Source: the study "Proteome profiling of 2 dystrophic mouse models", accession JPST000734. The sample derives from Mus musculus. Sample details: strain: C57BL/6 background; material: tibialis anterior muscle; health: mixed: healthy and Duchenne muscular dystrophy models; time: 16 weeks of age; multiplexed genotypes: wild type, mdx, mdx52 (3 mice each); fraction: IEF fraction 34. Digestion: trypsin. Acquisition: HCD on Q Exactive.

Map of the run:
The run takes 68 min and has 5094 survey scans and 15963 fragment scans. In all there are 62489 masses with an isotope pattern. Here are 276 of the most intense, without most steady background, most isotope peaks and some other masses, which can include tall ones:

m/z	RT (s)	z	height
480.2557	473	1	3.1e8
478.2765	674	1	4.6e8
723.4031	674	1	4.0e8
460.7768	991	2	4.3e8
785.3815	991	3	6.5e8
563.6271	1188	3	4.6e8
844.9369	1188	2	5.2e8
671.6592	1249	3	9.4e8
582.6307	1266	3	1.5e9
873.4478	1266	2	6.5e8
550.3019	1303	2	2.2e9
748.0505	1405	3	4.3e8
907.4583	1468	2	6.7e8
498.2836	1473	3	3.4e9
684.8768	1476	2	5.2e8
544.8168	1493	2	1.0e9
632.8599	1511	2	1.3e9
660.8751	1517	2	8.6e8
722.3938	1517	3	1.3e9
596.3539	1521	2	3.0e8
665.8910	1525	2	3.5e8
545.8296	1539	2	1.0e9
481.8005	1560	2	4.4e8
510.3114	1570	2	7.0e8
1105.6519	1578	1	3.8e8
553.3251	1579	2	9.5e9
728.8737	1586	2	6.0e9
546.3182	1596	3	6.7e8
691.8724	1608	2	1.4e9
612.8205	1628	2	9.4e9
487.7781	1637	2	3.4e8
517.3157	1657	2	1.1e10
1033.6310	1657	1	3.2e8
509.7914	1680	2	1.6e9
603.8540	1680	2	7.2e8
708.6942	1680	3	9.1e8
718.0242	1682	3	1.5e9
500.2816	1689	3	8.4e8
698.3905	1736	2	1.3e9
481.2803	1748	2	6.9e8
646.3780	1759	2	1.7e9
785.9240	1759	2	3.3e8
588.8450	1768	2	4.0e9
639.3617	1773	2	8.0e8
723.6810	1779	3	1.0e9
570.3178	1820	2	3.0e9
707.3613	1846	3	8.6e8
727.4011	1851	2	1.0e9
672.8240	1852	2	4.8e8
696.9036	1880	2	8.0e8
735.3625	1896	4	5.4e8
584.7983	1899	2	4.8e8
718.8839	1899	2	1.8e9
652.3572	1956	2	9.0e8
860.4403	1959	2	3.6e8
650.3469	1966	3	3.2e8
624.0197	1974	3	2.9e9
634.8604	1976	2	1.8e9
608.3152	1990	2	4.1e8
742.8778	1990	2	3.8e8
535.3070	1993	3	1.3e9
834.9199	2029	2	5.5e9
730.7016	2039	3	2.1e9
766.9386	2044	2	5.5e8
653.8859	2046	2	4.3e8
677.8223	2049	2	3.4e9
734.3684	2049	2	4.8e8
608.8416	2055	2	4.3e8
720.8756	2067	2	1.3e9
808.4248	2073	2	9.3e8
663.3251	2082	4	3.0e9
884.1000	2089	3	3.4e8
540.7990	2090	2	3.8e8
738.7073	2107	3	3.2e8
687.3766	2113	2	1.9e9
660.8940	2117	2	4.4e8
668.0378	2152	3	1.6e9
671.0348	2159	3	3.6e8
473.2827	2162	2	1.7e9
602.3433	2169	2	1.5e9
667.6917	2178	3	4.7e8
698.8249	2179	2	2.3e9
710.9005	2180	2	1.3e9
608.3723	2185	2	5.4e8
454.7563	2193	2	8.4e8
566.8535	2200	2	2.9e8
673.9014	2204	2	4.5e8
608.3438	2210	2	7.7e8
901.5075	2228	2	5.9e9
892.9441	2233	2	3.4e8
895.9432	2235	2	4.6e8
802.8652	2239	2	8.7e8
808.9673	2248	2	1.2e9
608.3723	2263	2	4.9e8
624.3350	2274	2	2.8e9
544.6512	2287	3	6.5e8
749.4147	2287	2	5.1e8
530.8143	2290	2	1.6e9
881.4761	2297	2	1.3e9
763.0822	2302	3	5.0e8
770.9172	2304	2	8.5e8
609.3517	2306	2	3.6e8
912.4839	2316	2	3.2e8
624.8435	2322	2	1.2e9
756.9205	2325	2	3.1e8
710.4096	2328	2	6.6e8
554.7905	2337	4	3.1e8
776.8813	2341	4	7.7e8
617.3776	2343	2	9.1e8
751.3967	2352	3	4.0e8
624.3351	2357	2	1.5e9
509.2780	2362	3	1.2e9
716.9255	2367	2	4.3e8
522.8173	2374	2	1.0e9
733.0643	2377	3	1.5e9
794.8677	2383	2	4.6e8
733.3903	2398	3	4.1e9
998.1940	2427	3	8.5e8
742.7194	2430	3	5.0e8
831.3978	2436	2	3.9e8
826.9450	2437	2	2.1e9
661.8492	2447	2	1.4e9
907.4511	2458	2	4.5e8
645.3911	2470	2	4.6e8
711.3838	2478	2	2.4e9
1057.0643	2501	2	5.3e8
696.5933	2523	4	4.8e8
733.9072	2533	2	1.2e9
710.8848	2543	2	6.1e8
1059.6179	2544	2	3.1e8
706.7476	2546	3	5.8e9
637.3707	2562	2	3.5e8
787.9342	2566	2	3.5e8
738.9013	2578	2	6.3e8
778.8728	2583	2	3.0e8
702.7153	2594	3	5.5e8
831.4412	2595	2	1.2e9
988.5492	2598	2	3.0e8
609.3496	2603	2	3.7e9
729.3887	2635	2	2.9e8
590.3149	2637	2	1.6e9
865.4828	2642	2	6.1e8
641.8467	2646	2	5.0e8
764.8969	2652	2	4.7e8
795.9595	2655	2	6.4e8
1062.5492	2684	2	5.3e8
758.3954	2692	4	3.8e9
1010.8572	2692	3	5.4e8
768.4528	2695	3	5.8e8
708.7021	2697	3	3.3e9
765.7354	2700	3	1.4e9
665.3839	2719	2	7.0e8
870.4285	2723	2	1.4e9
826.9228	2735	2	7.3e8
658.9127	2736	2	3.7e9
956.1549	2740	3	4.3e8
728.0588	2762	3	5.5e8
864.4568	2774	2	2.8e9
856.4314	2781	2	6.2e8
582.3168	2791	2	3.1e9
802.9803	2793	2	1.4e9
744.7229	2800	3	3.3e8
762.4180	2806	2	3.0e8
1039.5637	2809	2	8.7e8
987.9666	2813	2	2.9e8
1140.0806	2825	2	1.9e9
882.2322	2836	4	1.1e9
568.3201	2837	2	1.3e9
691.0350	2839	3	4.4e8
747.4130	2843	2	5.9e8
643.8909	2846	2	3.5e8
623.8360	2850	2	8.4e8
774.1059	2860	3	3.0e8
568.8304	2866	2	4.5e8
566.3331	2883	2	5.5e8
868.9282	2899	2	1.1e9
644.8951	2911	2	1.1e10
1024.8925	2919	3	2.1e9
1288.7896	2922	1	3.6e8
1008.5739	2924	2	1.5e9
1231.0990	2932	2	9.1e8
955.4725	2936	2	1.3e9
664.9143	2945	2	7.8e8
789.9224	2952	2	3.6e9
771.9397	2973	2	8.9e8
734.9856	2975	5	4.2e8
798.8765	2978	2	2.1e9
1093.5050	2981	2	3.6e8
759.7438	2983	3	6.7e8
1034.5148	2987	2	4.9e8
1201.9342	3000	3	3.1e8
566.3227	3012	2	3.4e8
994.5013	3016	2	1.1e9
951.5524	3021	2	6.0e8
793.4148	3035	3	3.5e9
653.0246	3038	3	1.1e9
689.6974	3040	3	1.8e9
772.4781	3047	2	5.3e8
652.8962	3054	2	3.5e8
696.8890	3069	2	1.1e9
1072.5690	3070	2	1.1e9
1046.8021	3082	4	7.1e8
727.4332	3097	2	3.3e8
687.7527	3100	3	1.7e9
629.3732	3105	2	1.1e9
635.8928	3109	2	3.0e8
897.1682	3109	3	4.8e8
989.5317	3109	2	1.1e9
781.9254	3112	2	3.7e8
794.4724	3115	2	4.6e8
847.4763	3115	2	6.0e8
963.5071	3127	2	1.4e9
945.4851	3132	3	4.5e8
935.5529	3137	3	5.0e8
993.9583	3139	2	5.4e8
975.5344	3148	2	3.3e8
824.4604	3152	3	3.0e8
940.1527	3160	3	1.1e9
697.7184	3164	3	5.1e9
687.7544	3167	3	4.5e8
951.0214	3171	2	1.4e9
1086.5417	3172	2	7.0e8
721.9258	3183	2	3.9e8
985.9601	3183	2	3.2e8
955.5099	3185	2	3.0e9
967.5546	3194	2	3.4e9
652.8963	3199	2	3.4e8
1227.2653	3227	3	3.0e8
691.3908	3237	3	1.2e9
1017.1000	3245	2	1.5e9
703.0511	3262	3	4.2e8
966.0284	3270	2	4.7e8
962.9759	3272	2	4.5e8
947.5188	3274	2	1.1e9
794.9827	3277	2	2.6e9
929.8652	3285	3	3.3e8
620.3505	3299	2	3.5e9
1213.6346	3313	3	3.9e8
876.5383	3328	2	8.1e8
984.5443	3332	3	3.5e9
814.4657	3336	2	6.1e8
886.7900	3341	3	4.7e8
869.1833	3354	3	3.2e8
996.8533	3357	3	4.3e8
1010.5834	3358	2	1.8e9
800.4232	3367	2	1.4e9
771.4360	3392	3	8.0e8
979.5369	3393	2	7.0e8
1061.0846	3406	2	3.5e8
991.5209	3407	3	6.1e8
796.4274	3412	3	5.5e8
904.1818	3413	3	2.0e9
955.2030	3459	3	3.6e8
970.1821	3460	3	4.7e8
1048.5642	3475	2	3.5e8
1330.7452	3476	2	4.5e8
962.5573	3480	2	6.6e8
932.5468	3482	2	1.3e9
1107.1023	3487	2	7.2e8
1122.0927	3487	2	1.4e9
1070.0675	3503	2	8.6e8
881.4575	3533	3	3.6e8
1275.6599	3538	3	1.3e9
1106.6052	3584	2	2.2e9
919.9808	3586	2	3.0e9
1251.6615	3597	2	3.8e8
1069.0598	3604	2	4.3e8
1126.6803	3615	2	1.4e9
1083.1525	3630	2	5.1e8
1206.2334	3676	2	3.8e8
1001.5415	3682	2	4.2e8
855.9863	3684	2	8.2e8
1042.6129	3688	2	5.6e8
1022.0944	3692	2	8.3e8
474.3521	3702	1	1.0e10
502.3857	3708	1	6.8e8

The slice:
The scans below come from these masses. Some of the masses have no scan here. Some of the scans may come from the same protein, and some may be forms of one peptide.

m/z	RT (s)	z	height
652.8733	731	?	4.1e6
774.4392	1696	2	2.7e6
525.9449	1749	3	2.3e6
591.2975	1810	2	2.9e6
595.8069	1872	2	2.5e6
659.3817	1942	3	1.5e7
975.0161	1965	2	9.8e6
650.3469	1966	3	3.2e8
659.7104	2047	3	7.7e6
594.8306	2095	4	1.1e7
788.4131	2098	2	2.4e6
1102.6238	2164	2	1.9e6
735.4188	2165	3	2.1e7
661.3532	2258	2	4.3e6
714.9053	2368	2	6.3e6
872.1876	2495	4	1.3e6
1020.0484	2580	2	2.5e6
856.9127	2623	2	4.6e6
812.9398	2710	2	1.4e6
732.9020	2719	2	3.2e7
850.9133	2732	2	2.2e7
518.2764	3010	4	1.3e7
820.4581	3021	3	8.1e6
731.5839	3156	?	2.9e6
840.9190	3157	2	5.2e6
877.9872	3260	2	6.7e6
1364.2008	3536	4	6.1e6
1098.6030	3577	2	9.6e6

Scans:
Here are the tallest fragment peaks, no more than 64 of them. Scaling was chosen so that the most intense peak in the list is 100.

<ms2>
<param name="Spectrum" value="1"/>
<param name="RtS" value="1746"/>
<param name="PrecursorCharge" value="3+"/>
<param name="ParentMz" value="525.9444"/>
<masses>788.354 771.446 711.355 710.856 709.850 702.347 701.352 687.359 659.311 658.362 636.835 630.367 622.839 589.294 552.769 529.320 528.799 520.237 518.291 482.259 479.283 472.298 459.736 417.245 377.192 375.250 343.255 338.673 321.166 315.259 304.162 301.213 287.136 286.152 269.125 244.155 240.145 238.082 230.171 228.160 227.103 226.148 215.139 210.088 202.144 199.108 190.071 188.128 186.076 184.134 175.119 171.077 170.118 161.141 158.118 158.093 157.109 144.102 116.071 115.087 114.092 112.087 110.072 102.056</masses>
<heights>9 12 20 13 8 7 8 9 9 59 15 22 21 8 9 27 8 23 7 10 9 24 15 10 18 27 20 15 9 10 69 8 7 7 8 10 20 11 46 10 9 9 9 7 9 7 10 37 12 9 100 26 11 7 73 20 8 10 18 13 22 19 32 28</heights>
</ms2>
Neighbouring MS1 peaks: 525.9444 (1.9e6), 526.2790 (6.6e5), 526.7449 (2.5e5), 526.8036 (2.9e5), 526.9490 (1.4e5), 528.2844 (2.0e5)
Marked peaks: {"y1": 175.119, "y2": 304.162, "y4": 520.237, "y5++": 338.673, "y7++": 459.736, "y9++": 552.769, "b1": 343.255, "b2": 472.298, "b3": 529.320, "b4": 658.362, "b5": 771.446, "b7++": 528.799, "b9++": 636.835, "b10++": 701.352, "y1-H2O": 157.109, "y1-NH3": 158.093, "y2-H2O": 286.152, "y2-NH3": 287.136, "y5-NH3": 659.311, "y6-NH3": 788.354, "a1": 315.259, "a4": 630.367, "imm(E)": 102.056, "imm(R-NH3)": 112.087, "tag ion": 230.171}
Best hit: (tmt)-LEGELERSEER
Conf.: 99%
Source protein: Tropomyosin beta chain (Tpm2, P58774)

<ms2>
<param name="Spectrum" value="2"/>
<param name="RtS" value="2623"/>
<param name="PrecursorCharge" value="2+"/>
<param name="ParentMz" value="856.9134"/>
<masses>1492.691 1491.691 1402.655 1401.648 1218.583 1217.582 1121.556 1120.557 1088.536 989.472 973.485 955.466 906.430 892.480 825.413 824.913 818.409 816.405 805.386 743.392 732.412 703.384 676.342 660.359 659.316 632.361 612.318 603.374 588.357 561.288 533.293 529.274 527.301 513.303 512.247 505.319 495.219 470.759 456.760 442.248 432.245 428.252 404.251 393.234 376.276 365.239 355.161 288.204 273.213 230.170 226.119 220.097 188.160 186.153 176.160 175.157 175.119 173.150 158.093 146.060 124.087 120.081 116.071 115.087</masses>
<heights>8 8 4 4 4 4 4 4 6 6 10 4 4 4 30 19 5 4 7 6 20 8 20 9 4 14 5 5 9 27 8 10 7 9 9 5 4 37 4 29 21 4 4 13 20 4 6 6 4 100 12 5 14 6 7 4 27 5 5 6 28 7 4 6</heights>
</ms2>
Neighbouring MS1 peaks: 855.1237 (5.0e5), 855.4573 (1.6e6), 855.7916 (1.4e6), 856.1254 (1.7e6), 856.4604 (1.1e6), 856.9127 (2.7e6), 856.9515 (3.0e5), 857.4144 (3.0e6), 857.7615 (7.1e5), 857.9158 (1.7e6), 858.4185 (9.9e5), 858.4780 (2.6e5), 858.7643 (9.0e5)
Marked peaks: {"y1": 175.119, "y4": 529.274, "y5": 676.342, "y6": 805.386, "y7": 906.430, "b1": 432.245, "b2": 561.288, "b3": 660.359, "y1-NH3": 158.093, "y4-NH3": 512.247, "y5-NH3": 659.316, "y8-CH4SO": 989.472, "y9-CH4SO": 1088.536, "y10-CH4SO": 1217.582, "b4-CH4SO": 743.392, "b6-CH4SO": 973.485, "b7-CH4SO": 1120.557, "a1": 404.251, "a2": 533.293, "a3": 632.361, "p-CH4SO++": 824.913, "int(PQE)": 355.161, "imm(F)": 120.081, "tag ion": 230.170, "p-CH4SO++ iso1": 825.413, "b7-CH4SO iso1": 1121.556, "y10-CH4SO iso1": 1218.583}
Best hit: (tmt)-W(ox)EVM(ox)TEFPQER
Conf.: 90%
Source protein: Kelch-like protein 41 (Klhl41, A2AUC9)

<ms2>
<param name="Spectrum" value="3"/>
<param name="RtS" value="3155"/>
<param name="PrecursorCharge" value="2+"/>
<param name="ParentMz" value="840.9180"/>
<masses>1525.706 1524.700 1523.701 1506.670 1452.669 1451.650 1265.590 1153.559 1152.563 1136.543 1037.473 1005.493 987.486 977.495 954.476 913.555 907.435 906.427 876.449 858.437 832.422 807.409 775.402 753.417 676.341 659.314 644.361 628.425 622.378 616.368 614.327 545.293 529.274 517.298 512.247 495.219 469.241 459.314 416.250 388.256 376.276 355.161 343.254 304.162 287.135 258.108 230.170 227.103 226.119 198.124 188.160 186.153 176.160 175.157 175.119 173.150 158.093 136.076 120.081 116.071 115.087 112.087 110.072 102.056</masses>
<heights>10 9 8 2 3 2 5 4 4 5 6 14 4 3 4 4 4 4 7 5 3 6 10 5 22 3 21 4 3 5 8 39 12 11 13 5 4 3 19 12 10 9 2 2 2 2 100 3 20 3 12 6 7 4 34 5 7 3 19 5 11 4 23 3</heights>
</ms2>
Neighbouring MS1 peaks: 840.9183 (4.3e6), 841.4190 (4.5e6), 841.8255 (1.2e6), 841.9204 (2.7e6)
Relative to scan 2, this peptide measures about 31.99 Da lighter. Recurring here: scan 2's y1, y4, y5 and y7.
Marked peaks: {"y1": 175.119, "y2": 304.162, "y4": 529.274, "y5": 676.341, "y7": 906.427, "y8": 1037.473, "y9": 1136.543, "y10": 1265.590, "b1": 416.250, "b2": 545.293, "b3": 644.361, "b4": 775.402, "b5": 876.449, "b6": 1005.493, "b7": 1152.563, "y1-NH3": 158.093, "y2-NH3": 287.135, "y4-NH3": 512.247, "y5-NH3": 659.314, "b5-H2O": 858.437, "b6-H2O": 987.486, "a1": 388.256, "a2": 517.298, "a3": 616.368, "a6": 977.495, "int(PQ-CO)": 198.124, "int(PQ)": 226.119, "int(QE)": 258.108, "int(PQE)": 355.161, "imm(E)": 102.056, "imm(R-NH3)": 112.087, "imm(F)": 120.081, "tag ion": 230.170, "y7 iso1": 907.435, "b7 iso1": 1153.559}
Best hit: (tmt)-WEVMTEFPQER
Conf.: 99%
Source protein: Kelch-like protein 41 (Klhl41, A2AUC9)

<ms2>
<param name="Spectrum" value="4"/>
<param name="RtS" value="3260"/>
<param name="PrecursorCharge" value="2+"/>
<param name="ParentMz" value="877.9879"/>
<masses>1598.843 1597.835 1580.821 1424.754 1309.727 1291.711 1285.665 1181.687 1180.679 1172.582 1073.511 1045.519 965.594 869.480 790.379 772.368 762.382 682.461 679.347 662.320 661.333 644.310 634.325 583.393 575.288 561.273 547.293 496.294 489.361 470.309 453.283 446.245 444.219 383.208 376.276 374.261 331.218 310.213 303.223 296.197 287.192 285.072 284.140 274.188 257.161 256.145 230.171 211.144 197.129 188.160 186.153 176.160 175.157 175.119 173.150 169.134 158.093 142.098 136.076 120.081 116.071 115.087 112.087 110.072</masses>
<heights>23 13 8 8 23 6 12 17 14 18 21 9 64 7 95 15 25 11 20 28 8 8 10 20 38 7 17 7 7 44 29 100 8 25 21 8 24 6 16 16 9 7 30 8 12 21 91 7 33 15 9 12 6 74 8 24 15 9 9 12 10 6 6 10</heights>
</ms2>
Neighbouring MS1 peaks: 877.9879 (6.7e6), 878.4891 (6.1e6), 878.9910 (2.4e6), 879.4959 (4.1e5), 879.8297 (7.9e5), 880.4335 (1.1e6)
Marked peaks: {"y1": 175.119, "y2": 274.188, "y4": 470.309, "y5": 583.393, "y6": 682.461, "y8": 965.594, "y10": 1180.679, "y11": 1309.727, "y12": 1424.754, "b1": 331.218, "b2": 446.245, "b3": 575.288, "b4": 662.320, "b5": 790.379, "b7": 1073.511, "b8": 1172.582, "b9": 1285.665, "y1-NH3": 158.093, "y2-NH3": 257.161, "y4-NH3": 453.283, "y11-H2O": 1291.711, "b4-H2O": 644.310, "b5-H2O": 772.368, "a1": 303.223, "a3": 547.293, "a4": 634.325, "a5": 762.382, "a7": 1045.519, "p-NH3++": 869.480, "int(PV-CO)": 169.134, "int(PV)": 197.129, "int(LP)": 211.144, "int(PW-CO)": 256.145, "int(PW)": 284.140, "int(PVV)": 296.197, "int(VLP)": 310.213, "int(PWV)": 383.208, "int(PWVL)": 496.294, "imm(R-NH3)": 112.087, "tag ion": 230.171, "y10 iso1": 1181.687}
Best hit: (tmt)-TDESQPWVLPVVR
Conf.: 99%
Source protein: Aspartate aminotransferase, cytoplasmic (Got1, P05201)

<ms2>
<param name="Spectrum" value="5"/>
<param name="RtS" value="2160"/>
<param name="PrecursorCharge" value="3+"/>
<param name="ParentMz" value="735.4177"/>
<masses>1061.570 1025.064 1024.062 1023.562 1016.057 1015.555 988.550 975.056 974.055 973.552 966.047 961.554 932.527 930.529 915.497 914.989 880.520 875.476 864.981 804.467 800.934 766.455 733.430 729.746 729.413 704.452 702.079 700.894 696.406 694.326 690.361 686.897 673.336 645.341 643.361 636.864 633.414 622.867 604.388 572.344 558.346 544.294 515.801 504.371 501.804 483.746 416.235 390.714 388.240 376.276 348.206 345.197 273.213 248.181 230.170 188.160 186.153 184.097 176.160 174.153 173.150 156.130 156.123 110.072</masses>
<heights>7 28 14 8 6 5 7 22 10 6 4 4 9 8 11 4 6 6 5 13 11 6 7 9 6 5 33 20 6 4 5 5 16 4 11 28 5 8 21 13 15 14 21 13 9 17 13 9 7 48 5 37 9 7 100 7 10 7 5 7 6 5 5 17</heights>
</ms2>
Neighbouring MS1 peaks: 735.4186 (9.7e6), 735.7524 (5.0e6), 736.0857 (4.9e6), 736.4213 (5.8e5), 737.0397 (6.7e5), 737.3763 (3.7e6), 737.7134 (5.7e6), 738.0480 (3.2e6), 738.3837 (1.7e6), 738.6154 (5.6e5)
Marked peaks: {"y1": 376.276, "y2": 604.388, "y3": 733.430, "y4": 804.467, "y5": 932.527, "y6": 1061.570, "y8++": 766.455, "y11++": 930.529, "b1": 345.197, "b2": 416.235, "b3": 544.294, "b4": 673.336, "b5++": 515.801, "b6++": 572.344, "b7++": 636.864, "b8++": 700.894, "b10++": 800.934, "b11++": 914.989, "y5-NH3": 915.497, "a2": 388.240, "a4": 645.341, "p-H2O+++": 729.413, "p-NH3+++": 729.746, "tag ion": 230.170}
Best hit: (tmt)-DAQEK(tmt)LEQAEK(succ)K(tmt)
Conf.: 90%
Source protein: Tropomyosin beta chain (Tpm2, P58774)

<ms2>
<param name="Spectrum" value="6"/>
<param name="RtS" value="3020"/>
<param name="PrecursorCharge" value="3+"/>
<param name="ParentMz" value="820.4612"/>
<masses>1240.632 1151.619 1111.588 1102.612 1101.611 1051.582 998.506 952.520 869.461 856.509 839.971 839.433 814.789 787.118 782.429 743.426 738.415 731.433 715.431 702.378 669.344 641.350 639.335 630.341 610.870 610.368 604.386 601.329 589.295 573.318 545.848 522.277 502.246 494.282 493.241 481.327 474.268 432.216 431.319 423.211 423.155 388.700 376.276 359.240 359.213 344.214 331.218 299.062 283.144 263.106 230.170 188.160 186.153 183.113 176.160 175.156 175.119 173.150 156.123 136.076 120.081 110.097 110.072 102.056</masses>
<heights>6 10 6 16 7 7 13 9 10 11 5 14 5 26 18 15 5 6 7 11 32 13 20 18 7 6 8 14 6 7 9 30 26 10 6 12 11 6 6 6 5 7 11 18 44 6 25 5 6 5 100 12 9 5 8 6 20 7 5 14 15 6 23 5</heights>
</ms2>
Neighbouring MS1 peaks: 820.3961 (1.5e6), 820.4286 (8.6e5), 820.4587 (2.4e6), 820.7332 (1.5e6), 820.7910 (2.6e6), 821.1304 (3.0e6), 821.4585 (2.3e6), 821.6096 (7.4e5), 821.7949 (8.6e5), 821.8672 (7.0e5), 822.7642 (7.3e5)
Marked peaks: {"y1": 376.276, "y2": 604.386, "y3++": 481.327, "y4++": 545.848, "y5++": 610.368, "y7++": 731.433, "b1": 359.213, "b2": 522.277, "b3": 669.344, "b4": 782.429, "b5": 869.461, "b6": 998.506, "b7": 1111.588, "b8": 1240.632, "a1": 331.218, "a2": 494.282, "a3": 641.350, "p-NH3+++": 814.789, "imm(E)": 102.056, "imm(F)": 120.081, "imm(Y)": 136.076, "tag ion": 230.170, "y5++ iso1": 610.870}
Best hit: (tmt)-EYFLSEIEEEK(tmt)K(succ)K(tmt)
Conf.: 90%
Source protein: Kelch-like protein 41 (Klhl41, A2AUC9)

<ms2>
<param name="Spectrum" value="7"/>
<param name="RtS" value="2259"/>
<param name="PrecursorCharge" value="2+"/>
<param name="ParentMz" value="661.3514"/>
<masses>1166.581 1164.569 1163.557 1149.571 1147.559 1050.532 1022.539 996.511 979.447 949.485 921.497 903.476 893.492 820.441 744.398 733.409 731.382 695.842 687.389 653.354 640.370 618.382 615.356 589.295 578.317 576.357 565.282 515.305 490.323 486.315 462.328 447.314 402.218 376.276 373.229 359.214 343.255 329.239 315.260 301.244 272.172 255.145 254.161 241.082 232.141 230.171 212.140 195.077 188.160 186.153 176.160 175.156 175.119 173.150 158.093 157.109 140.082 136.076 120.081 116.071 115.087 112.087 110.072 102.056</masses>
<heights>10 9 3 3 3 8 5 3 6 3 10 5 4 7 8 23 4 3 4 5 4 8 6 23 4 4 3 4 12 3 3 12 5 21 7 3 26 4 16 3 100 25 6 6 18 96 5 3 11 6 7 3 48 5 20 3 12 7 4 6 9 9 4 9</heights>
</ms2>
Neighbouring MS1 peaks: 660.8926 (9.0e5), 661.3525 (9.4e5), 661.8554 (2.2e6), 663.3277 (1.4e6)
Marked peaks: {"y1": 175.119, "y2": 272.172, "y5": 589.295, "y8": 979.447, "b1": 343.255, "b2": 490.323, "b3": 618.382, "b4": 733.409, "b5": 820.441, "b6": 921.497, "b7": 1050.532, "y1-H2O": 157.109, "y1-NH3": 158.093, "y2-H2O": 254.161, "y2-NH3": 255.145, "b6-H2O": 903.476, "a1": 315.260, "a2": 462.328, "a6": 893.492, "a7": 1022.539, "imm(E)": 102.056, "imm(R-NH3)": 112.087, "imm(F)": 120.081, "tag ion": 230.171}
Best hit: (tmt)-LFQDSTEPR
Conf.: 99%
Source protein: 182 kDa tankyrase-1-binding protein (Tnks1bp1, P58871)

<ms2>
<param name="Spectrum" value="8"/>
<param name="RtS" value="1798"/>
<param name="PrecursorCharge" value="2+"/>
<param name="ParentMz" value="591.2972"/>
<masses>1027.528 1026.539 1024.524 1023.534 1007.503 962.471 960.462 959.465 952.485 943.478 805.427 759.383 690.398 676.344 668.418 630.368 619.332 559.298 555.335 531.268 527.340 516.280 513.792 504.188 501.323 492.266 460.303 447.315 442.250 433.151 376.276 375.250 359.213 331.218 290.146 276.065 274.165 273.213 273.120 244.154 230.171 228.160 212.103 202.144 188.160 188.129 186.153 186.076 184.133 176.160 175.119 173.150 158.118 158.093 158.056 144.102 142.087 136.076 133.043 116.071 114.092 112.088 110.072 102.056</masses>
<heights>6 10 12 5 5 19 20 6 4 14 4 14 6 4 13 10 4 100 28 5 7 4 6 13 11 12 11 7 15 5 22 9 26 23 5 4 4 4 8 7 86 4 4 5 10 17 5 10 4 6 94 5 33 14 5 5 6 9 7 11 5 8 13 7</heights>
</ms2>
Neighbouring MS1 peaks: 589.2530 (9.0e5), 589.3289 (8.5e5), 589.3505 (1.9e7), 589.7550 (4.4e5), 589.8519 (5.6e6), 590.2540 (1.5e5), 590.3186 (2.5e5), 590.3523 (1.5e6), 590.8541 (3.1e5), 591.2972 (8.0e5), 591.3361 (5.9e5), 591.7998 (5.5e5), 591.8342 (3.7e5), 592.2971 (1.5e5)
Marked peaks: {"y1": 175.119, "y2": 290.146, "y5": 676.344, "b1": 359.213, "b3": 619.332, "y1-NH3": 158.093, "y2-NH3": 273.120, "y3-NH3": 433.151, "y6-CH4SO": 759.383, "b2-CH4SO": 442.250, "b3-CH4SO": 555.335, "b4-CH4SO": 668.418, "b6-CH4SO": 943.478, "a1": 331.218, "p-CH4SO++": 559.298, "imm(E)": 102.056, "imm(R-NH3)": 112.088, "imm(C(cam))": 133.043, "tag ion": 230.171}
Best hit: (tmt)-EM(ox)ILC(cam)DR
Conf.: 99%
Source protein: RB1-inducible coiled-coil protein 1 (Rb1cc1, Q9ESK9)

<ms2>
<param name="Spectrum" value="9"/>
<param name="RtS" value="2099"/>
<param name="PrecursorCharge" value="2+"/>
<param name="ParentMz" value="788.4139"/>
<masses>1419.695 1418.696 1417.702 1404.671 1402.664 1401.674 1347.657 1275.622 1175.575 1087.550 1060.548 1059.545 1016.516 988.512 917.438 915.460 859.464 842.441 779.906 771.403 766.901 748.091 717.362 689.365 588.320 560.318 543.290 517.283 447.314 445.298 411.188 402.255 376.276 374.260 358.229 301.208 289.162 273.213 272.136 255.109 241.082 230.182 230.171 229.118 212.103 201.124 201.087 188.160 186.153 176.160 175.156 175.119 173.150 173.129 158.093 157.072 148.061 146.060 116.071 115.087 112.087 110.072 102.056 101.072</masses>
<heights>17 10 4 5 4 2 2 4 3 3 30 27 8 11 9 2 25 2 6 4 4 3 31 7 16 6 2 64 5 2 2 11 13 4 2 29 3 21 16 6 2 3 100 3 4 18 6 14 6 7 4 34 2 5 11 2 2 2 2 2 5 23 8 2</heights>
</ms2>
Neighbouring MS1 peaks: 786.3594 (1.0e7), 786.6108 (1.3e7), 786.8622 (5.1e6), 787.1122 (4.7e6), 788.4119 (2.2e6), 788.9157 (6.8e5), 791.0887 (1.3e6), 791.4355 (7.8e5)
Marked peaks: none made
Best hit: not identified

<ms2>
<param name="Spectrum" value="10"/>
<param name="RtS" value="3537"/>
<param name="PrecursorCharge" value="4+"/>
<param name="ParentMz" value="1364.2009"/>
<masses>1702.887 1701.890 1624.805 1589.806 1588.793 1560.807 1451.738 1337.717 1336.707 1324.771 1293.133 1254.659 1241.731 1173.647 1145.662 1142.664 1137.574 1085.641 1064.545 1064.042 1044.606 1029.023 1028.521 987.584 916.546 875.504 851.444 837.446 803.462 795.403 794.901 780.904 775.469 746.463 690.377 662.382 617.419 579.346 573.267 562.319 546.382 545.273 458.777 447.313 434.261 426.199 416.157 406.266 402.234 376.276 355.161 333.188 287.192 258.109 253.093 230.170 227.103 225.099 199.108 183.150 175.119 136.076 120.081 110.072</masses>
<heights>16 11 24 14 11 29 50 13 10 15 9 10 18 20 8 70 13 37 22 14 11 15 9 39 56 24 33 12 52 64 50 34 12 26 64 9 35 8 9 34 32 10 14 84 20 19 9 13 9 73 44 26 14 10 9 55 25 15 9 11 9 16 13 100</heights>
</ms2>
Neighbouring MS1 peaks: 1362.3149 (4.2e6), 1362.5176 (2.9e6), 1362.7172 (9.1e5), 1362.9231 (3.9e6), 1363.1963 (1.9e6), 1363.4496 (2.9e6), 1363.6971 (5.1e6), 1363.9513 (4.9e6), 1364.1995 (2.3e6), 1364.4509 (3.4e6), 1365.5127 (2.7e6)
Marked peaks: none made
Best hit: not identified

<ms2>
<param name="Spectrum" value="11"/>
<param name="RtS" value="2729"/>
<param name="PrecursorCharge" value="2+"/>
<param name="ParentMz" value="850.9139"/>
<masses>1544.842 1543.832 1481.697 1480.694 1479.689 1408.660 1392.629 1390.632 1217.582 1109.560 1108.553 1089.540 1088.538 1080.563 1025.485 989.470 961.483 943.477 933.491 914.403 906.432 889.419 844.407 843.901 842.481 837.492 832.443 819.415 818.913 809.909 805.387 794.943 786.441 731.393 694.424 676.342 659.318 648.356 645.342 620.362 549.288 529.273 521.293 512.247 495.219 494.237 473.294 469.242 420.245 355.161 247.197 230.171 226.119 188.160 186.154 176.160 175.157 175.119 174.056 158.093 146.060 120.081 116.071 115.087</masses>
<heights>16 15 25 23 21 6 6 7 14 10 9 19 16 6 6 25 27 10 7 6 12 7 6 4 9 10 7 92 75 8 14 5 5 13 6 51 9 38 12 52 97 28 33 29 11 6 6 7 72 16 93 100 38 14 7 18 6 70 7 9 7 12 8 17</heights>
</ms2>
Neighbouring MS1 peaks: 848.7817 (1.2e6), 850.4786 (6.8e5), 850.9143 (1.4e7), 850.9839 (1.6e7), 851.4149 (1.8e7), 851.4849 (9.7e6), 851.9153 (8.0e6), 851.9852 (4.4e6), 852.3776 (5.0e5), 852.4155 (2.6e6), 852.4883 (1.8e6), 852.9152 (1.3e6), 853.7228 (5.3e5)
Against scan 2, this peptide measures about 12.00 Da lighter. Recurring here: scan 2's y1, y4, y5, y6 and y7. Moved by the same mass: scan 2's b1 to 420.245, b2 to 549.288, b3 to 648.356.
Marked peaks: {"y1": 175.119, "y4": 529.273, "y5": 676.342, "y6": 805.387, "y7": 906.432, "b1": 420.245, "b2": 549.288, "b3": 648.356, "b6": 1025.485, "y1-NH3": 158.093, "y4-NH3": 512.247, "y5-NH3": 659.318, "y8-CH4SO": 989.470, "y9-CH4SO": 1088.538, "y10-CH4SO": 1217.582, "b4-CH4SO": 731.393, "b5-CH4SO": 832.443, "b6-CH4SO": 961.483, "b7-CH4SO": 1108.553, "a2": 521.293, "a3": 620.362, "p-CH4SO++": 818.913, "int(PQE)": 355.161, "imm(F)": 120.081, "tag ion": 230.171, "p-CH4SO++ iso1": 819.415, "y9-CH4SO iso1": 1089.540, "b7-CH4SO iso1": 1109.560}
Best hit: (tmt)-W(kyn)EVM(ox)TEFPQER
Conf.: 90%
Source protein: Kelch-like protein 41 (Klhl41, A2AUC9)

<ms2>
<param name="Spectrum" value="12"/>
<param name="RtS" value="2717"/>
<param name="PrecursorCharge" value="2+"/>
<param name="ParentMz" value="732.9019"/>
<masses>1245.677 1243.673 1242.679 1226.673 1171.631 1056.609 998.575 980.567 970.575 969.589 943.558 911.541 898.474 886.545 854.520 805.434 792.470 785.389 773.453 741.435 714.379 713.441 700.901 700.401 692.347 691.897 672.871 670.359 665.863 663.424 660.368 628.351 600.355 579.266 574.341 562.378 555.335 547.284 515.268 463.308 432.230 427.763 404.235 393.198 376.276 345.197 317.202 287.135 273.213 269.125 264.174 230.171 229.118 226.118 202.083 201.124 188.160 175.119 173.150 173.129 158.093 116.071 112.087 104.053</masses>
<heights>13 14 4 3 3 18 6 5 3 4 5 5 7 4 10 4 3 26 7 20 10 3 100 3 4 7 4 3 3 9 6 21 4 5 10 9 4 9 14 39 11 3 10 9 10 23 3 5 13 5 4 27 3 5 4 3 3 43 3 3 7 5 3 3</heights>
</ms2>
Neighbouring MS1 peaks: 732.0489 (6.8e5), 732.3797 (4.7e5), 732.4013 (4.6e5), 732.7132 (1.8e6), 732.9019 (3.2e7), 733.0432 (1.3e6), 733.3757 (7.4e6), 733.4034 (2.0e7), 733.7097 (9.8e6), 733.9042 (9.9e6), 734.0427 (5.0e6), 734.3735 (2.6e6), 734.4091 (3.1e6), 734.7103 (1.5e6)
Marked peaks: {"y1": 175.119, "y5": 547.284, "y6": 660.368, "y7": 773.453, "y8": 886.545, "b1": 345.197, "b2": 432.230, "b3": 579.266, "b4": 692.347, "b5": 805.434, "y1-NH3": 158.093, "y2-NH3": 287.135, "y10-CH4SO": 1056.609, "b3-CH4SO": 515.268, "b4-CH4SO": 628.351, "b5-CH4SO": 741.435, "b6-CH4SO": 854.520, "b7-CH4SO": 911.541, "b8-CH4SO": 998.575, "a1": 317.202, "a2": 404.235, "p-CH4SO++": 700.901, "imm(M)": 104.053, "imm(R-NH3)": 112.087, "tag ion": 230.171}
Best hit: (tmt)-DSM(ox)ILLGSVER
Conf.: 99%
Source protein: Chloride channel protein 1 (Clcn1, Q64347)

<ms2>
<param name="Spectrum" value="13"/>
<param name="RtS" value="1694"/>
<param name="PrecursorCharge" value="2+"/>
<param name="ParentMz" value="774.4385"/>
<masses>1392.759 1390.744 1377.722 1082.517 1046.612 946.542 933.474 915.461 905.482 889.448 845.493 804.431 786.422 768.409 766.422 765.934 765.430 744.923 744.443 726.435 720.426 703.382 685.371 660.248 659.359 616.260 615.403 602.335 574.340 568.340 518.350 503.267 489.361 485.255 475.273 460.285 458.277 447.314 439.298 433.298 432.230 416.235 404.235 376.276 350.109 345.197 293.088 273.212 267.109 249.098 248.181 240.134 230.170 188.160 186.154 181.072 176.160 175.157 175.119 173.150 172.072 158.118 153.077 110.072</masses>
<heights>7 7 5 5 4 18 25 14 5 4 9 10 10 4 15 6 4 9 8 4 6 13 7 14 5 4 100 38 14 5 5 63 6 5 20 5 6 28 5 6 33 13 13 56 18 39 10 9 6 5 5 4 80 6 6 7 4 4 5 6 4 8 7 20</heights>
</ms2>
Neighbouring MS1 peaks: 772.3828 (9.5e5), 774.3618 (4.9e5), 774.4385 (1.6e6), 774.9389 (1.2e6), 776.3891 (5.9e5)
Marked peaks: {"y1": 376.276, "y2": 447.314, "y3": 518.350, "y4": 615.403, "y5": 744.443, "y6": 845.493, "y7": 946.542, "b1": 345.197, "b2": 432.230, "b3": 503.267, "b4": 602.335, "b5": 703.382, "b6": 804.431, "b7": 933.474, "y5-H2O": 726.435, "b3-H2O": 485.255, "b5-H2O": 685.371, "b6-H2O": 786.422, "b7-H2O": 915.461, "a2": 404.235, "a3": 475.273, "a4": 574.340, "a7": 905.482, "p-H2O++": 765.430, "int(PAA)": 240.134, "tag ion": 230.170, "p-H2O++ iso1": 765.934}
Best hit: (tmt)-N(deam)SAVTTEPAAK(tmt)
Conf.: 99%
Source protein: Microtubule-associated protein (Map4, A0A0G2JFH2)

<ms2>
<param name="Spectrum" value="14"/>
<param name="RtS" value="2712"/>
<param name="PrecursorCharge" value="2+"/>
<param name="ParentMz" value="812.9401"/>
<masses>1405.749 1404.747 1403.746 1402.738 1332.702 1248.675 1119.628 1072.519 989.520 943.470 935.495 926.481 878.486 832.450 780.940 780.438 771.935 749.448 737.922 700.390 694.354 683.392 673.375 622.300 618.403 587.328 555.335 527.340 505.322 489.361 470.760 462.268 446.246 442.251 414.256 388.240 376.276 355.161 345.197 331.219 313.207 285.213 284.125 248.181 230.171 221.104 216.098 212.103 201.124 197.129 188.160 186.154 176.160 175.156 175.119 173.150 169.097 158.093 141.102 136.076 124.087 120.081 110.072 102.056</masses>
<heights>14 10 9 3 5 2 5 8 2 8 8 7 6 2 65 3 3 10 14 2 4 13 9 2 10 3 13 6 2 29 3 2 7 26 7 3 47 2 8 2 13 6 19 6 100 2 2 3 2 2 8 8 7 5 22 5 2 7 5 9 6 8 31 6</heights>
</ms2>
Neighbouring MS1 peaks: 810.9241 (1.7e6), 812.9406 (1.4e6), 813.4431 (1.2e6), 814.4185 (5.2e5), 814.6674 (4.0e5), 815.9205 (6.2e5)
Marked peaks: {"y1": 376.276, "y2": 489.361, "y3": 618.403, "y4": 749.448, "y5": 878.486, "y7": 1119.628, "y8": 1248.675, "y6-NH3": 989.520, "b2-CH4SO": 442.251, "b3-CH4SO": 555.335, "b4-CH4SO": 683.392, "b7-CH4SO": 1072.519, "p-CH4SO++": 780.940, "imm(E)": 102.056, "tag ion": 230.171}
Best hit: (tmt)-M(ox)ELQEMQ(deam)LK(tmt)
Conf.: 99%
Source protein: Tropomyosin beta chain (Tpm2, P58774)

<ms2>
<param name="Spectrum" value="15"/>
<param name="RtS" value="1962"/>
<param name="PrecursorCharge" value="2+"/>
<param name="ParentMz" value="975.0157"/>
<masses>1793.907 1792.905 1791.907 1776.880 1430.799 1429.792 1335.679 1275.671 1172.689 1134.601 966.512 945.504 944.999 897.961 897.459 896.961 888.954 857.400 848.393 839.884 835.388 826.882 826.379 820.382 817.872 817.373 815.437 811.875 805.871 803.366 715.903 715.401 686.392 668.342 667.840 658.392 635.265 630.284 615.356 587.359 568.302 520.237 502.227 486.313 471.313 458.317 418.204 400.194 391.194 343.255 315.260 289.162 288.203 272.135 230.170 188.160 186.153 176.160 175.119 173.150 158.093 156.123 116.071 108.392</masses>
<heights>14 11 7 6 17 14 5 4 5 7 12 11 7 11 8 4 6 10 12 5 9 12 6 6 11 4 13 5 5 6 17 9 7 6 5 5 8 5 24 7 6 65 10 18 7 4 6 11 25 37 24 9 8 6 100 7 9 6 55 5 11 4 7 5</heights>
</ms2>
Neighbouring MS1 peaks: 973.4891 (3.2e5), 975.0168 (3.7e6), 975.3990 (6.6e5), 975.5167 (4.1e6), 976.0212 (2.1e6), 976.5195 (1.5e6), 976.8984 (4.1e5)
Marked peaks: {"y1": 175.119, "y3": 391.194, "y4": 520.237, "y5": 635.265, "y8": 1134.601, "y10++": 667.840, "b1": 343.255, "b2": 486.313, "b3": 615.356, "b4": 686.392, "b5": 815.437, "b6": 1172.689, "b9": 1429.792, "b9++": 715.401, "y1-NH3": 158.093, "y4-H2O": 502.227, "a1": 315.260, "a2": 458.317, "a3": 587.359, "p-NH3++": 966.512, "tag ion": 230.170, "y10++ iso1": 668.342, "b9 iso1": 1430.799}
Best hit: (tmt)-LE(me)EAEK(tmt)AADESER
Conf.: 90%
Source protein: Tropomyosin beta chain (Tpm2, P58774) (or a close relative)

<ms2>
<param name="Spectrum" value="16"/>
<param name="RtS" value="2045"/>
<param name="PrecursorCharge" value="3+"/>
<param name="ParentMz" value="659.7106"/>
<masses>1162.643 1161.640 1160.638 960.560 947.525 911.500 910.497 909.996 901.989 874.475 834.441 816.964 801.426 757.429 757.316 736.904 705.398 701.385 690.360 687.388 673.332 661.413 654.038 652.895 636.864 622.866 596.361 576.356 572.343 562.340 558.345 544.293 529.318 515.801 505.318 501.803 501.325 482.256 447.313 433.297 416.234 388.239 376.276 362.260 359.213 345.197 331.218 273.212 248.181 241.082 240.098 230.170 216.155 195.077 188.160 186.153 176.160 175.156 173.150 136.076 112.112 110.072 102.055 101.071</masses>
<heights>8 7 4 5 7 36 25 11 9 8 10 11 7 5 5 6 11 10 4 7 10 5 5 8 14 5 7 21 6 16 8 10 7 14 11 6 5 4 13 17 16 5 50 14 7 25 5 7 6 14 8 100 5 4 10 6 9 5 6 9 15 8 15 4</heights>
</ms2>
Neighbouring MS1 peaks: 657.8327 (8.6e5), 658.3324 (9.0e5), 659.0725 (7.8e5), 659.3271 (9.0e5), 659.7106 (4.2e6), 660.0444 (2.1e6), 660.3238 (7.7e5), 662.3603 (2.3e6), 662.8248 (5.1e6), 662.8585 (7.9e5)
Relative to scan 5, the neutral mass is about 227.12 Da lighter. Shared peaks include that scan's b1, b2, b3, b4, b5++, b6++, b7++ and y1. Moved by the same mass, divided by the ion's charge: scan 5's b11++ to 801.426 (b10++ here), y5 to 705.398 (y4 here), y6 to 834.441 (y5 here), y8++ to 652.895 (y7++ here), y11++ to 816.964 (y10++ here).
Marked peaks: {"y1": 376.276, "y2": 505.318, "y3": 576.356, "y4": 705.398, "y5": 834.441, "y6": 947.525, "y7++": 652.895, "y10++": 816.964, "b1": 345.197, "b2": 416.234, "b3": 544.293, "b4": 673.332, "b5++": 515.801, "b6++": 572.343, "b7++": 636.864, "b8++": 701.385, "b9++": 736.904, "b10++": 801.426, "y3-H2O": 558.345, "y4-H2O": 687.388, "a2": 388.239, "p-NH3+++": 654.038, "imm(Q)": 101.071, "imm(E)": 102.055, "tag ion": 230.170}
Best hit: (tmt)-DAQEK(tmt)LEQ(deam)AEK(tmt)
Conf.: 99%
Source protein: Tropomyosin beta chain (Tpm2, P58774)

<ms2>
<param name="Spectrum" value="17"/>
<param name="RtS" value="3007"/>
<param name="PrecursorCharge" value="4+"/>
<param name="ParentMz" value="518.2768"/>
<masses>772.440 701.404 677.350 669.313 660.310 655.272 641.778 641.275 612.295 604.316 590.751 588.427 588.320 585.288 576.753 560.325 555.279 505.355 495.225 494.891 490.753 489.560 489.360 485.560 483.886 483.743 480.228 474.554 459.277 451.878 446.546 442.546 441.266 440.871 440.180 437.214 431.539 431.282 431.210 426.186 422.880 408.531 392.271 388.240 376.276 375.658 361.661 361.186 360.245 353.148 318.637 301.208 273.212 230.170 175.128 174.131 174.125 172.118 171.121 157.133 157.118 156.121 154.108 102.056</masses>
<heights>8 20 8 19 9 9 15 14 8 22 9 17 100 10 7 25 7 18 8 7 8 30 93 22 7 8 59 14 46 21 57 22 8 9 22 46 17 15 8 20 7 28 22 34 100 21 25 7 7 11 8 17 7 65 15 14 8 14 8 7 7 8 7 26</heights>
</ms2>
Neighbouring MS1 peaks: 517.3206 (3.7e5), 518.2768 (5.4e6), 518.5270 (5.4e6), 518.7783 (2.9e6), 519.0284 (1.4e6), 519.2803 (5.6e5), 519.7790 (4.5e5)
Marked peaks: none made
Best hit: unassigned

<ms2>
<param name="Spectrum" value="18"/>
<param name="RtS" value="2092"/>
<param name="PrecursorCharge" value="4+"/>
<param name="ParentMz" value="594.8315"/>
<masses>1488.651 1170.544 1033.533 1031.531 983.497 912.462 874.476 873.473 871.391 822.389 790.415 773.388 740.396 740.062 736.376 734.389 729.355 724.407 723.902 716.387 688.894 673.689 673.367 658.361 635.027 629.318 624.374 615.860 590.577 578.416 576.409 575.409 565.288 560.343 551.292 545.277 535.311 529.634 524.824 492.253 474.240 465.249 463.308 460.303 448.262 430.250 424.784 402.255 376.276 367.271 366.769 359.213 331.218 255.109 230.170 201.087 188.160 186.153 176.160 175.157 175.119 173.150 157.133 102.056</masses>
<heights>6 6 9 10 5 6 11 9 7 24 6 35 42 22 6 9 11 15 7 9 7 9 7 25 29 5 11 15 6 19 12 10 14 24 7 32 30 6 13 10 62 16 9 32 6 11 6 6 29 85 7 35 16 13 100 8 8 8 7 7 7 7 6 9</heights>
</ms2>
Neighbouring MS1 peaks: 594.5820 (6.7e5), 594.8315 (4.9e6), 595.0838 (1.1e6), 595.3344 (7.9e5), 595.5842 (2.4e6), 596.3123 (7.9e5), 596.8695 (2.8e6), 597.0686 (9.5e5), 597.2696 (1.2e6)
Marked peaks: {"y1": 376.276, "y2++": 367.271, "y3++": 424.784, "y4++": 460.303, "y5++": 524.824, "y6++": 560.343, "y7++": 624.374, "y8++": 688.894, "y9++": 724.407, "y10+++": 535.311, "y13+++": 635.027, "y14+++": 673.367, "b1": 359.213, "b2": 474.240, "b3": 545.277, "b4": 658.361, "b5": 773.388, "b6++": 465.249, "b8++": 565.288, "b9++": 629.318, "b11++": 729.355, "b13++": 822.389, "y7-NH3++": 615.860, "b6-NH3": 912.462, "b7-NH3": 983.497, "b7-NH3++": 492.253, "a1": 331.218, "p-NH3++++": 590.577, "int(AE)": 201.087, "imm(E)": 102.056, "tag ion": 230.170}
Best hit: (tmt)-EN(deam)AIDRAEQAEADK(tmt)K(tmt)
Conf.: 50%
Alternatives: (tmt)-EN(deam)ALDRAEQAEADK(tmt)K(tmt) (50%)
The I/L forms fit the peaks equally well.
Source protein: Tropomyosin beta chain (Tpm2, P58774) (or a close relative)

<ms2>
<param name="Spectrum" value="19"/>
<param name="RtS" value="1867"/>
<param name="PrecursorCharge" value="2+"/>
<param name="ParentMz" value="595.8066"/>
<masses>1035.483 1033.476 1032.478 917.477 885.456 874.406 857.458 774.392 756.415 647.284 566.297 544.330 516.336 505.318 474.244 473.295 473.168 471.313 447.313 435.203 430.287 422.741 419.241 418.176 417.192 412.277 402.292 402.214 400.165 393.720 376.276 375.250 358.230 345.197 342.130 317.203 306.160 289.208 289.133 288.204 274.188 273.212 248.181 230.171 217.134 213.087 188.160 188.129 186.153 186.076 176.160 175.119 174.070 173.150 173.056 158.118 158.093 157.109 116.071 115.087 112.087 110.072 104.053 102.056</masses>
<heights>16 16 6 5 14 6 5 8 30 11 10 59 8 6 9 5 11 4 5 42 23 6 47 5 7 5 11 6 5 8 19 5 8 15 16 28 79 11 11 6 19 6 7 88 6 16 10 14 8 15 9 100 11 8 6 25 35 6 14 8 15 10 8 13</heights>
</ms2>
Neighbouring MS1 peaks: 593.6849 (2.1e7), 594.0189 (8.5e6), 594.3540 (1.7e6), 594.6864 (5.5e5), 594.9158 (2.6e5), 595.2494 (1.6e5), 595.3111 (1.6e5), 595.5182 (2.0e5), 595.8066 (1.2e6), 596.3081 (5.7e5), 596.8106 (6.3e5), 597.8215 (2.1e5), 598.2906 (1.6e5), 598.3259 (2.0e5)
Marked peaks: {"y1": 175.119, "y2": 306.160, "y3": 435.203, "y5": 647.284, "y7": 874.406, "b1": 317.203, "b2": 430.287, "b3": 544.330, "b5": 756.415, "b6": 885.456, "y1-H2O": 157.109, "y1-NH3": 158.093, "y2-NH3": 289.133, "y3-H2O": 417.192, "y3-NH3": 418.176, "b2-H2O": 412.277, "a1": 289.208, "a2": 402.292, "a3": 516.336, "a6": 857.458, "int(PD)": 213.087, "int(PDE)": 342.130, "int(PDEM)": 473.168, "imm(E)": 102.056, "imm(M)": 104.053, "imm(R-NH3)": 112.087, "tag ion": 230.171}
Best hit: (tmt)-SLNPDEMR
Conf.: 99%
Source protein: Importin subunit alpha-5 (Kpna1, Q60960)

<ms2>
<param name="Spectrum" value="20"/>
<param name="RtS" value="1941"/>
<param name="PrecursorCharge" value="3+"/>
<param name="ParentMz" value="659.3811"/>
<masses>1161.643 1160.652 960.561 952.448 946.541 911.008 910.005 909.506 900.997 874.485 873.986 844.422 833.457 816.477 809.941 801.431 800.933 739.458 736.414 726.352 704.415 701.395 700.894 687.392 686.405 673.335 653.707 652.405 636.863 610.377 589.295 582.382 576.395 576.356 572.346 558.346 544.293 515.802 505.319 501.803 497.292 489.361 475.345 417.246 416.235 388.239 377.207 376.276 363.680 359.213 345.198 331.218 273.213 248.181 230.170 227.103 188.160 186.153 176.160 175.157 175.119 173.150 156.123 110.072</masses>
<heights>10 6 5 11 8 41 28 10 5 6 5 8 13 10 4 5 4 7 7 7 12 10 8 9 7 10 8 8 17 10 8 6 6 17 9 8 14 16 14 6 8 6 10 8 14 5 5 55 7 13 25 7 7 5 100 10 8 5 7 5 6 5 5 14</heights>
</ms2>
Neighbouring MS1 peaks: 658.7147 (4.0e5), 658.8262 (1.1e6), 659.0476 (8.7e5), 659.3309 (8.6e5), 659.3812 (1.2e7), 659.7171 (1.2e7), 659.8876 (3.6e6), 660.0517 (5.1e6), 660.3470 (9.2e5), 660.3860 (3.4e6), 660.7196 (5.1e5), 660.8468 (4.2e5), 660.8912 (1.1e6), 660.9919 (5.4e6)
Compared with scan 16, this peptide measures about 0.99 Da lighter. Shared peaks include scan 16's b3, b4, b5++, b6++, b7++, y1, y2 and y3. Shifted by that mass, divided by the ion's charge: scan 16's b8++ to 700.894, b9++ to 736.414, b10++ to 800.933, y4 to 704.415, y5 to 833.457.
Marked peaks: {"y1": 376.276, "y2": 505.319, "y3": 576.356, "y4": 704.415, "y5": 833.457, "y6": 946.541, "y7++": 652.405, "y10++": 816.477, "b1": 345.198, "b2": 416.235, "b3": 544.293, "b4": 673.335, "b5++": 515.802, "b6++": 572.346, "b7++": 636.863, "b8++": 700.894, "b9++": 736.414, "b10++": 800.933, "y3-H2O": 558.346, "y4-H2O": 686.405, "y4-NH3": 687.392, "a2": 388.239, "p-NH3+++": 653.707, "tag ion": 230.170, "b8++ iso1": 701.395, "b10++ iso1": 801.431}
Best hit: (tmt)-DAQEK(tmt)LEQAEK(tmt)
Conf.: 99%
Source protein: Tropomyosin beta chain (Tpm2, P58774)

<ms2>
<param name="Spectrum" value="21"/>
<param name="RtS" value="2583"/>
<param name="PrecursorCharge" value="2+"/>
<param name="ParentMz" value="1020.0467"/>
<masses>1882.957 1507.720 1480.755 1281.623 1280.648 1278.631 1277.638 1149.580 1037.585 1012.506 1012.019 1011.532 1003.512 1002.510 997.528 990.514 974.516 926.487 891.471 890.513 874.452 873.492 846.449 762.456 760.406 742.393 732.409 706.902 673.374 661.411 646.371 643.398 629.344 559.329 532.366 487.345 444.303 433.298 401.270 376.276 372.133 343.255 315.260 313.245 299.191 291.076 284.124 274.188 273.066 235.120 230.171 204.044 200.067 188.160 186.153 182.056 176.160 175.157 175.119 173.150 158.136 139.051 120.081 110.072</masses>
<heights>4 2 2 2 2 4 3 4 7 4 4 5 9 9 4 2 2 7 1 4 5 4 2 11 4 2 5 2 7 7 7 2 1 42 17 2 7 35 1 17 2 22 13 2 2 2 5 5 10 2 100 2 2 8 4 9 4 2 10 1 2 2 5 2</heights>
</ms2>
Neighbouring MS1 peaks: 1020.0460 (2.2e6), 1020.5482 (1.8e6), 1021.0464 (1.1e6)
Marked peaks: {"y1": 376.276, "y2": 433.298, "y3": 532.366, "y4": 661.411, "y5": 762.456, "y6": 890.513, "y7": 1037.585, "y11": 1480.755, "b1": 343.255, "b2": 444.303, "b3": 559.329, "b4": 673.374, "b5": 760.406, "b6": 874.452, "b7": 1002.510, "b8": 1149.580, "b9": 1277.638, "b11": 1507.720, "y4-H2O": 643.398, "y6-NH3": 873.492, "b5-H2O": 742.393, "a1": 315.260, "a5": 732.409, "a6": 846.449, "a7": 974.516, "p-NH3++": 1011.532, "imm(F)": 120.081, "tag ion": 230.171, "b7 iso1": 1003.512, "b9 iso1": 1278.631}
Best hit: (tmt)-LTDNSNQFQTEVGK(tmt)
Conf.: 99%
Source protein: Integrin beta-2 (Itgb2, P11835)

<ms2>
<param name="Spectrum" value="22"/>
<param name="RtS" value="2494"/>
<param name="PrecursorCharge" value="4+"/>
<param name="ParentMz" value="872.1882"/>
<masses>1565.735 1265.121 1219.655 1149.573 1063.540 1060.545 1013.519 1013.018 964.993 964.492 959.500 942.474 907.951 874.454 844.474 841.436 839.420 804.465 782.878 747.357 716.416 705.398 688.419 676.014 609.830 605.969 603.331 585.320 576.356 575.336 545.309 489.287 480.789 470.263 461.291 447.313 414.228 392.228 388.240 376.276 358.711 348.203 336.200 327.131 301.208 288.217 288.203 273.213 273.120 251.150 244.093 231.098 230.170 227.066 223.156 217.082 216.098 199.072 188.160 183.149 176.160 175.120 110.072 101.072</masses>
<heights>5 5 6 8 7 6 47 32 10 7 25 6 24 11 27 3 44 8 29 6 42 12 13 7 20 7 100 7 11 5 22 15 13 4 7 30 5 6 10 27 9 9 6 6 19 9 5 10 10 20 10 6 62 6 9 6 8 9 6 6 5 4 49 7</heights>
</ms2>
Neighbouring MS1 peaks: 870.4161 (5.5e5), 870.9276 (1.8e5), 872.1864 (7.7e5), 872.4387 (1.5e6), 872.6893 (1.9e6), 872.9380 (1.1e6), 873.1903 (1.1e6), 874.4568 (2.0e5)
Marked peaks: {"y1": 376.276, "y2": 447.313, "y3": 576.356, "y4": 705.398, "y5": 804.465, "y6++": 480.789, "y7++": 545.309, "y8++": 609.830, "y10++": 747.357, "y11++": 782.878, "y12++": 839.420, "y13++": 907.951, "y14++": 964.492, "y15++": 1013.018, "y16++": 1063.540, "b1": 301.208, "b2": 388.240, "b3": 489.287, "b4": 603.331, "b5": 716.416, "b6": 844.474, "b7": 959.500, "b8": 1060.545, "b4-H2O": 585.320, "b7-NH3": 942.474, "a1": 273.213, "a3": 461.291, "a4": 575.336, "a5": 688.419, "int(DT-H2O)": 199.072, "int(TN)": 216.098, "int(DT)": 217.082, "int(LH-CO)": 223.156, "int(TE)": 231.098, "int(QD)": 244.093, "int(LH)": 251.150, "int(GNT)": 273.120, "int(PLH)": 348.203, "imm(Q)": 101.072, "imm(H)": 110.072, "tag ion": 230.170, "y14++ iso1": 964.993, "y15++ iso1": 1013.519}
Best hit: (tmt)-ASTNIQDTEGNTPLHLAC(cam)DEERVEEAK(tmt)
Conf.: 99%
Source protein: 26S proteasome non-ATPase regulatory subunit 10 (Psmd10, Q9Z2X2)

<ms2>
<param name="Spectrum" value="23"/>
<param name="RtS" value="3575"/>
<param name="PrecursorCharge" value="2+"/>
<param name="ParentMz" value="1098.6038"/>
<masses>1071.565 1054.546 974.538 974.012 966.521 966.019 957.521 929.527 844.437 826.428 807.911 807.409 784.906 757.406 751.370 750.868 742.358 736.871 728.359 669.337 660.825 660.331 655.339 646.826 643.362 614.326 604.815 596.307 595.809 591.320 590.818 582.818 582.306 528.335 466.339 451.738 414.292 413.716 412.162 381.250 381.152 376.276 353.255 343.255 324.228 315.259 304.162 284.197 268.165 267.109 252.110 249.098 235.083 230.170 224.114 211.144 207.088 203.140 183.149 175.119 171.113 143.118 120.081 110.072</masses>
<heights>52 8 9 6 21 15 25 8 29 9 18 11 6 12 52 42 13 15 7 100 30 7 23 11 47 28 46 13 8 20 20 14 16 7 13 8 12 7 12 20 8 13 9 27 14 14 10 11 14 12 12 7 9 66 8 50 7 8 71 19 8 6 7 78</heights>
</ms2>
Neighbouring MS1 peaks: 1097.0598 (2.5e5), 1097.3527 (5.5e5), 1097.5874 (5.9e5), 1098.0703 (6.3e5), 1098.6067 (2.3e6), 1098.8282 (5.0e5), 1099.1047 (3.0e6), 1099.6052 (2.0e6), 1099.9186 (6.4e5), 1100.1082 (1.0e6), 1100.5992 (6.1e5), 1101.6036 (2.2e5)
Marked peaks: {"y2": 203.140, "b1": 343.255, "b2": 414.292, "b3": 528.335, "b4": 643.362, "b5": 757.406, "b6": 844.437, "b7": 957.521, "b8": 1071.565, "b9++": 604.815, "b10++": 669.337, "b11++": 750.868, "b12++": 807.409, "b6-H2O": 826.428, "b8-NH3": 1054.546, "b9-H2O++": 595.809, "b9-NH3++": 596.307, "b10-H2O++": 660.331, "b10-NH3++": 660.825, "b11-NH3++": 742.358, "a1": 315.259, "a7": 929.527, "int(LG-CO)": 143.118, "int(LG)": 171.113, "int(LP-CO)": 183.149, "int(LP)": 211.144, "int(NH-CO)": 224.114, "int(HE-H2O)": 249.098, "int(NH)": 252.110, "int(HE)": 267.109, "int(ILG)": 284.197, "int(LPI)": 324.228, "int(NHE)": 381.152, "int(PILG)": 381.250, "imm(H)": 110.072, "tag ion": 230.170, "b11++ iso1": 751.370, "b12++ iso1": 807.911}
Best hit: (tmt)-IANDNSLNHEYLPILGLA
Conf.: 99%
Source protein: Aspartate aminotransferase, cytoplasmic (Got1, P05201)

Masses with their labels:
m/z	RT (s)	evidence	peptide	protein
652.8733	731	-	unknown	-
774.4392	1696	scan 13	(tmt)-N(deam)SAVTTEPAAK(tmt)	Map4
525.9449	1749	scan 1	(tmt)-LEGELERSEER	Tpm2
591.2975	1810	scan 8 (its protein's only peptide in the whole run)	(tmt)-EM(ox)ILC(cam)DR	Rb1cc1 (rests on one peptide)
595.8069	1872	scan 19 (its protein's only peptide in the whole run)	(tmt)-SLNPDEMR	Kpna1 (rests on one peptide)
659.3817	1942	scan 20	(tmt)-DAQEK(tmt)LEQAEK(tmt)	Tpm2
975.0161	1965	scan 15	(tmt)-LE(me)EAEK(tmt)AADESER	Tpm2 (or a close relative)
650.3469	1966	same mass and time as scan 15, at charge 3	(tmt)-LE(me)EAEK(tmt)AADESER	Tpm2 (or a close relative)
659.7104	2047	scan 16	(tmt)-DAQEK(tmt)LEQ(deam)AEK(tmt)	Tpm2
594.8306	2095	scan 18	(tmt)-EN(deam)AIDRAEQAEADK(tmt)K(tmt) (I or L uncertain)	Tpm2 (or a close relative)
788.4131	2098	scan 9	unknown	-
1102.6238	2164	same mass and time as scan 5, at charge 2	(tmt)-DAQEK(tmt)LEQAEK(succ)K(tmt)	Tpm2
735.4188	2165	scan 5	(tmt)-DAQEK(tmt)LEQAEK(succ)K(tmt)	Tpm2
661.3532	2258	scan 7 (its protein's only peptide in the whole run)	(tmt)-LFQDSTEPR	Tnks1bp1 (rests on one peptide)
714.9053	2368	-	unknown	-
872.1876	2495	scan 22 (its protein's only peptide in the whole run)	(tmt)-ASTNIQDTEGNTPLHLAC(cam)DEERVEEAK(tmt)	Psmd10 (rests on one peptide)
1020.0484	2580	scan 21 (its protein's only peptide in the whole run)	(tmt)-LTDNSNQFQTEVGK(tmt)	Itgb2 (rests on one peptide)
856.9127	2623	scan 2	(tmt)-W(ox)EVM(ox)TEFPQER	Klhl41
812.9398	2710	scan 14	(tmt)-M(ox)ELQEMQ(deam)LK(tmt)	Tpm2
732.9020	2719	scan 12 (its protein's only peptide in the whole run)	(tmt)-DSM(ox)ILLGSVER	Clcn1 (rests on one peptide)
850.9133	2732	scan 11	(tmt)-W(kyn)EVM(ox)TEFPQER	Klhl41
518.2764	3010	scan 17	unknown	-
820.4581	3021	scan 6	(tmt)-EYFLSEIEEEK(tmt)K(succ)K(tmt)	Klhl41
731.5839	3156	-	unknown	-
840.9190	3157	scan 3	(tmt)-WEVMTEFPQER	Klhl41
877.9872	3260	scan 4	(tmt)-TDESQPWVLPVVR	Got1
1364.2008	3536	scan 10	unknown	-
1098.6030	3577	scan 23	(tmt)-IANDNSLNHEYLPILGLA	Got1

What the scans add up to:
- Scans 1, 5, 14, 15, 16, 18 and 20: 6 peptides of Tropomyosin beta chain (Tpm2, P58774). These scans cover residues 16-30, 66-77, 113-125, 141-149 and 172-182 of its 284 residues. 2 of the peptides could also come from a close relative.
- Scans 2, 3, 6 and 11: 2 peptides of Kelch-like protein 41 (Klhl41, A2AUC9). These scans cover residues 60-72 and 522-532 of its 606 residues.
- Scans 4 and 23: 2 peptides of Aspartate aminotransferase, cytoplasmic (Got1, P05201). These scans cover residues 43-55 and 61-78 of its 413 residues.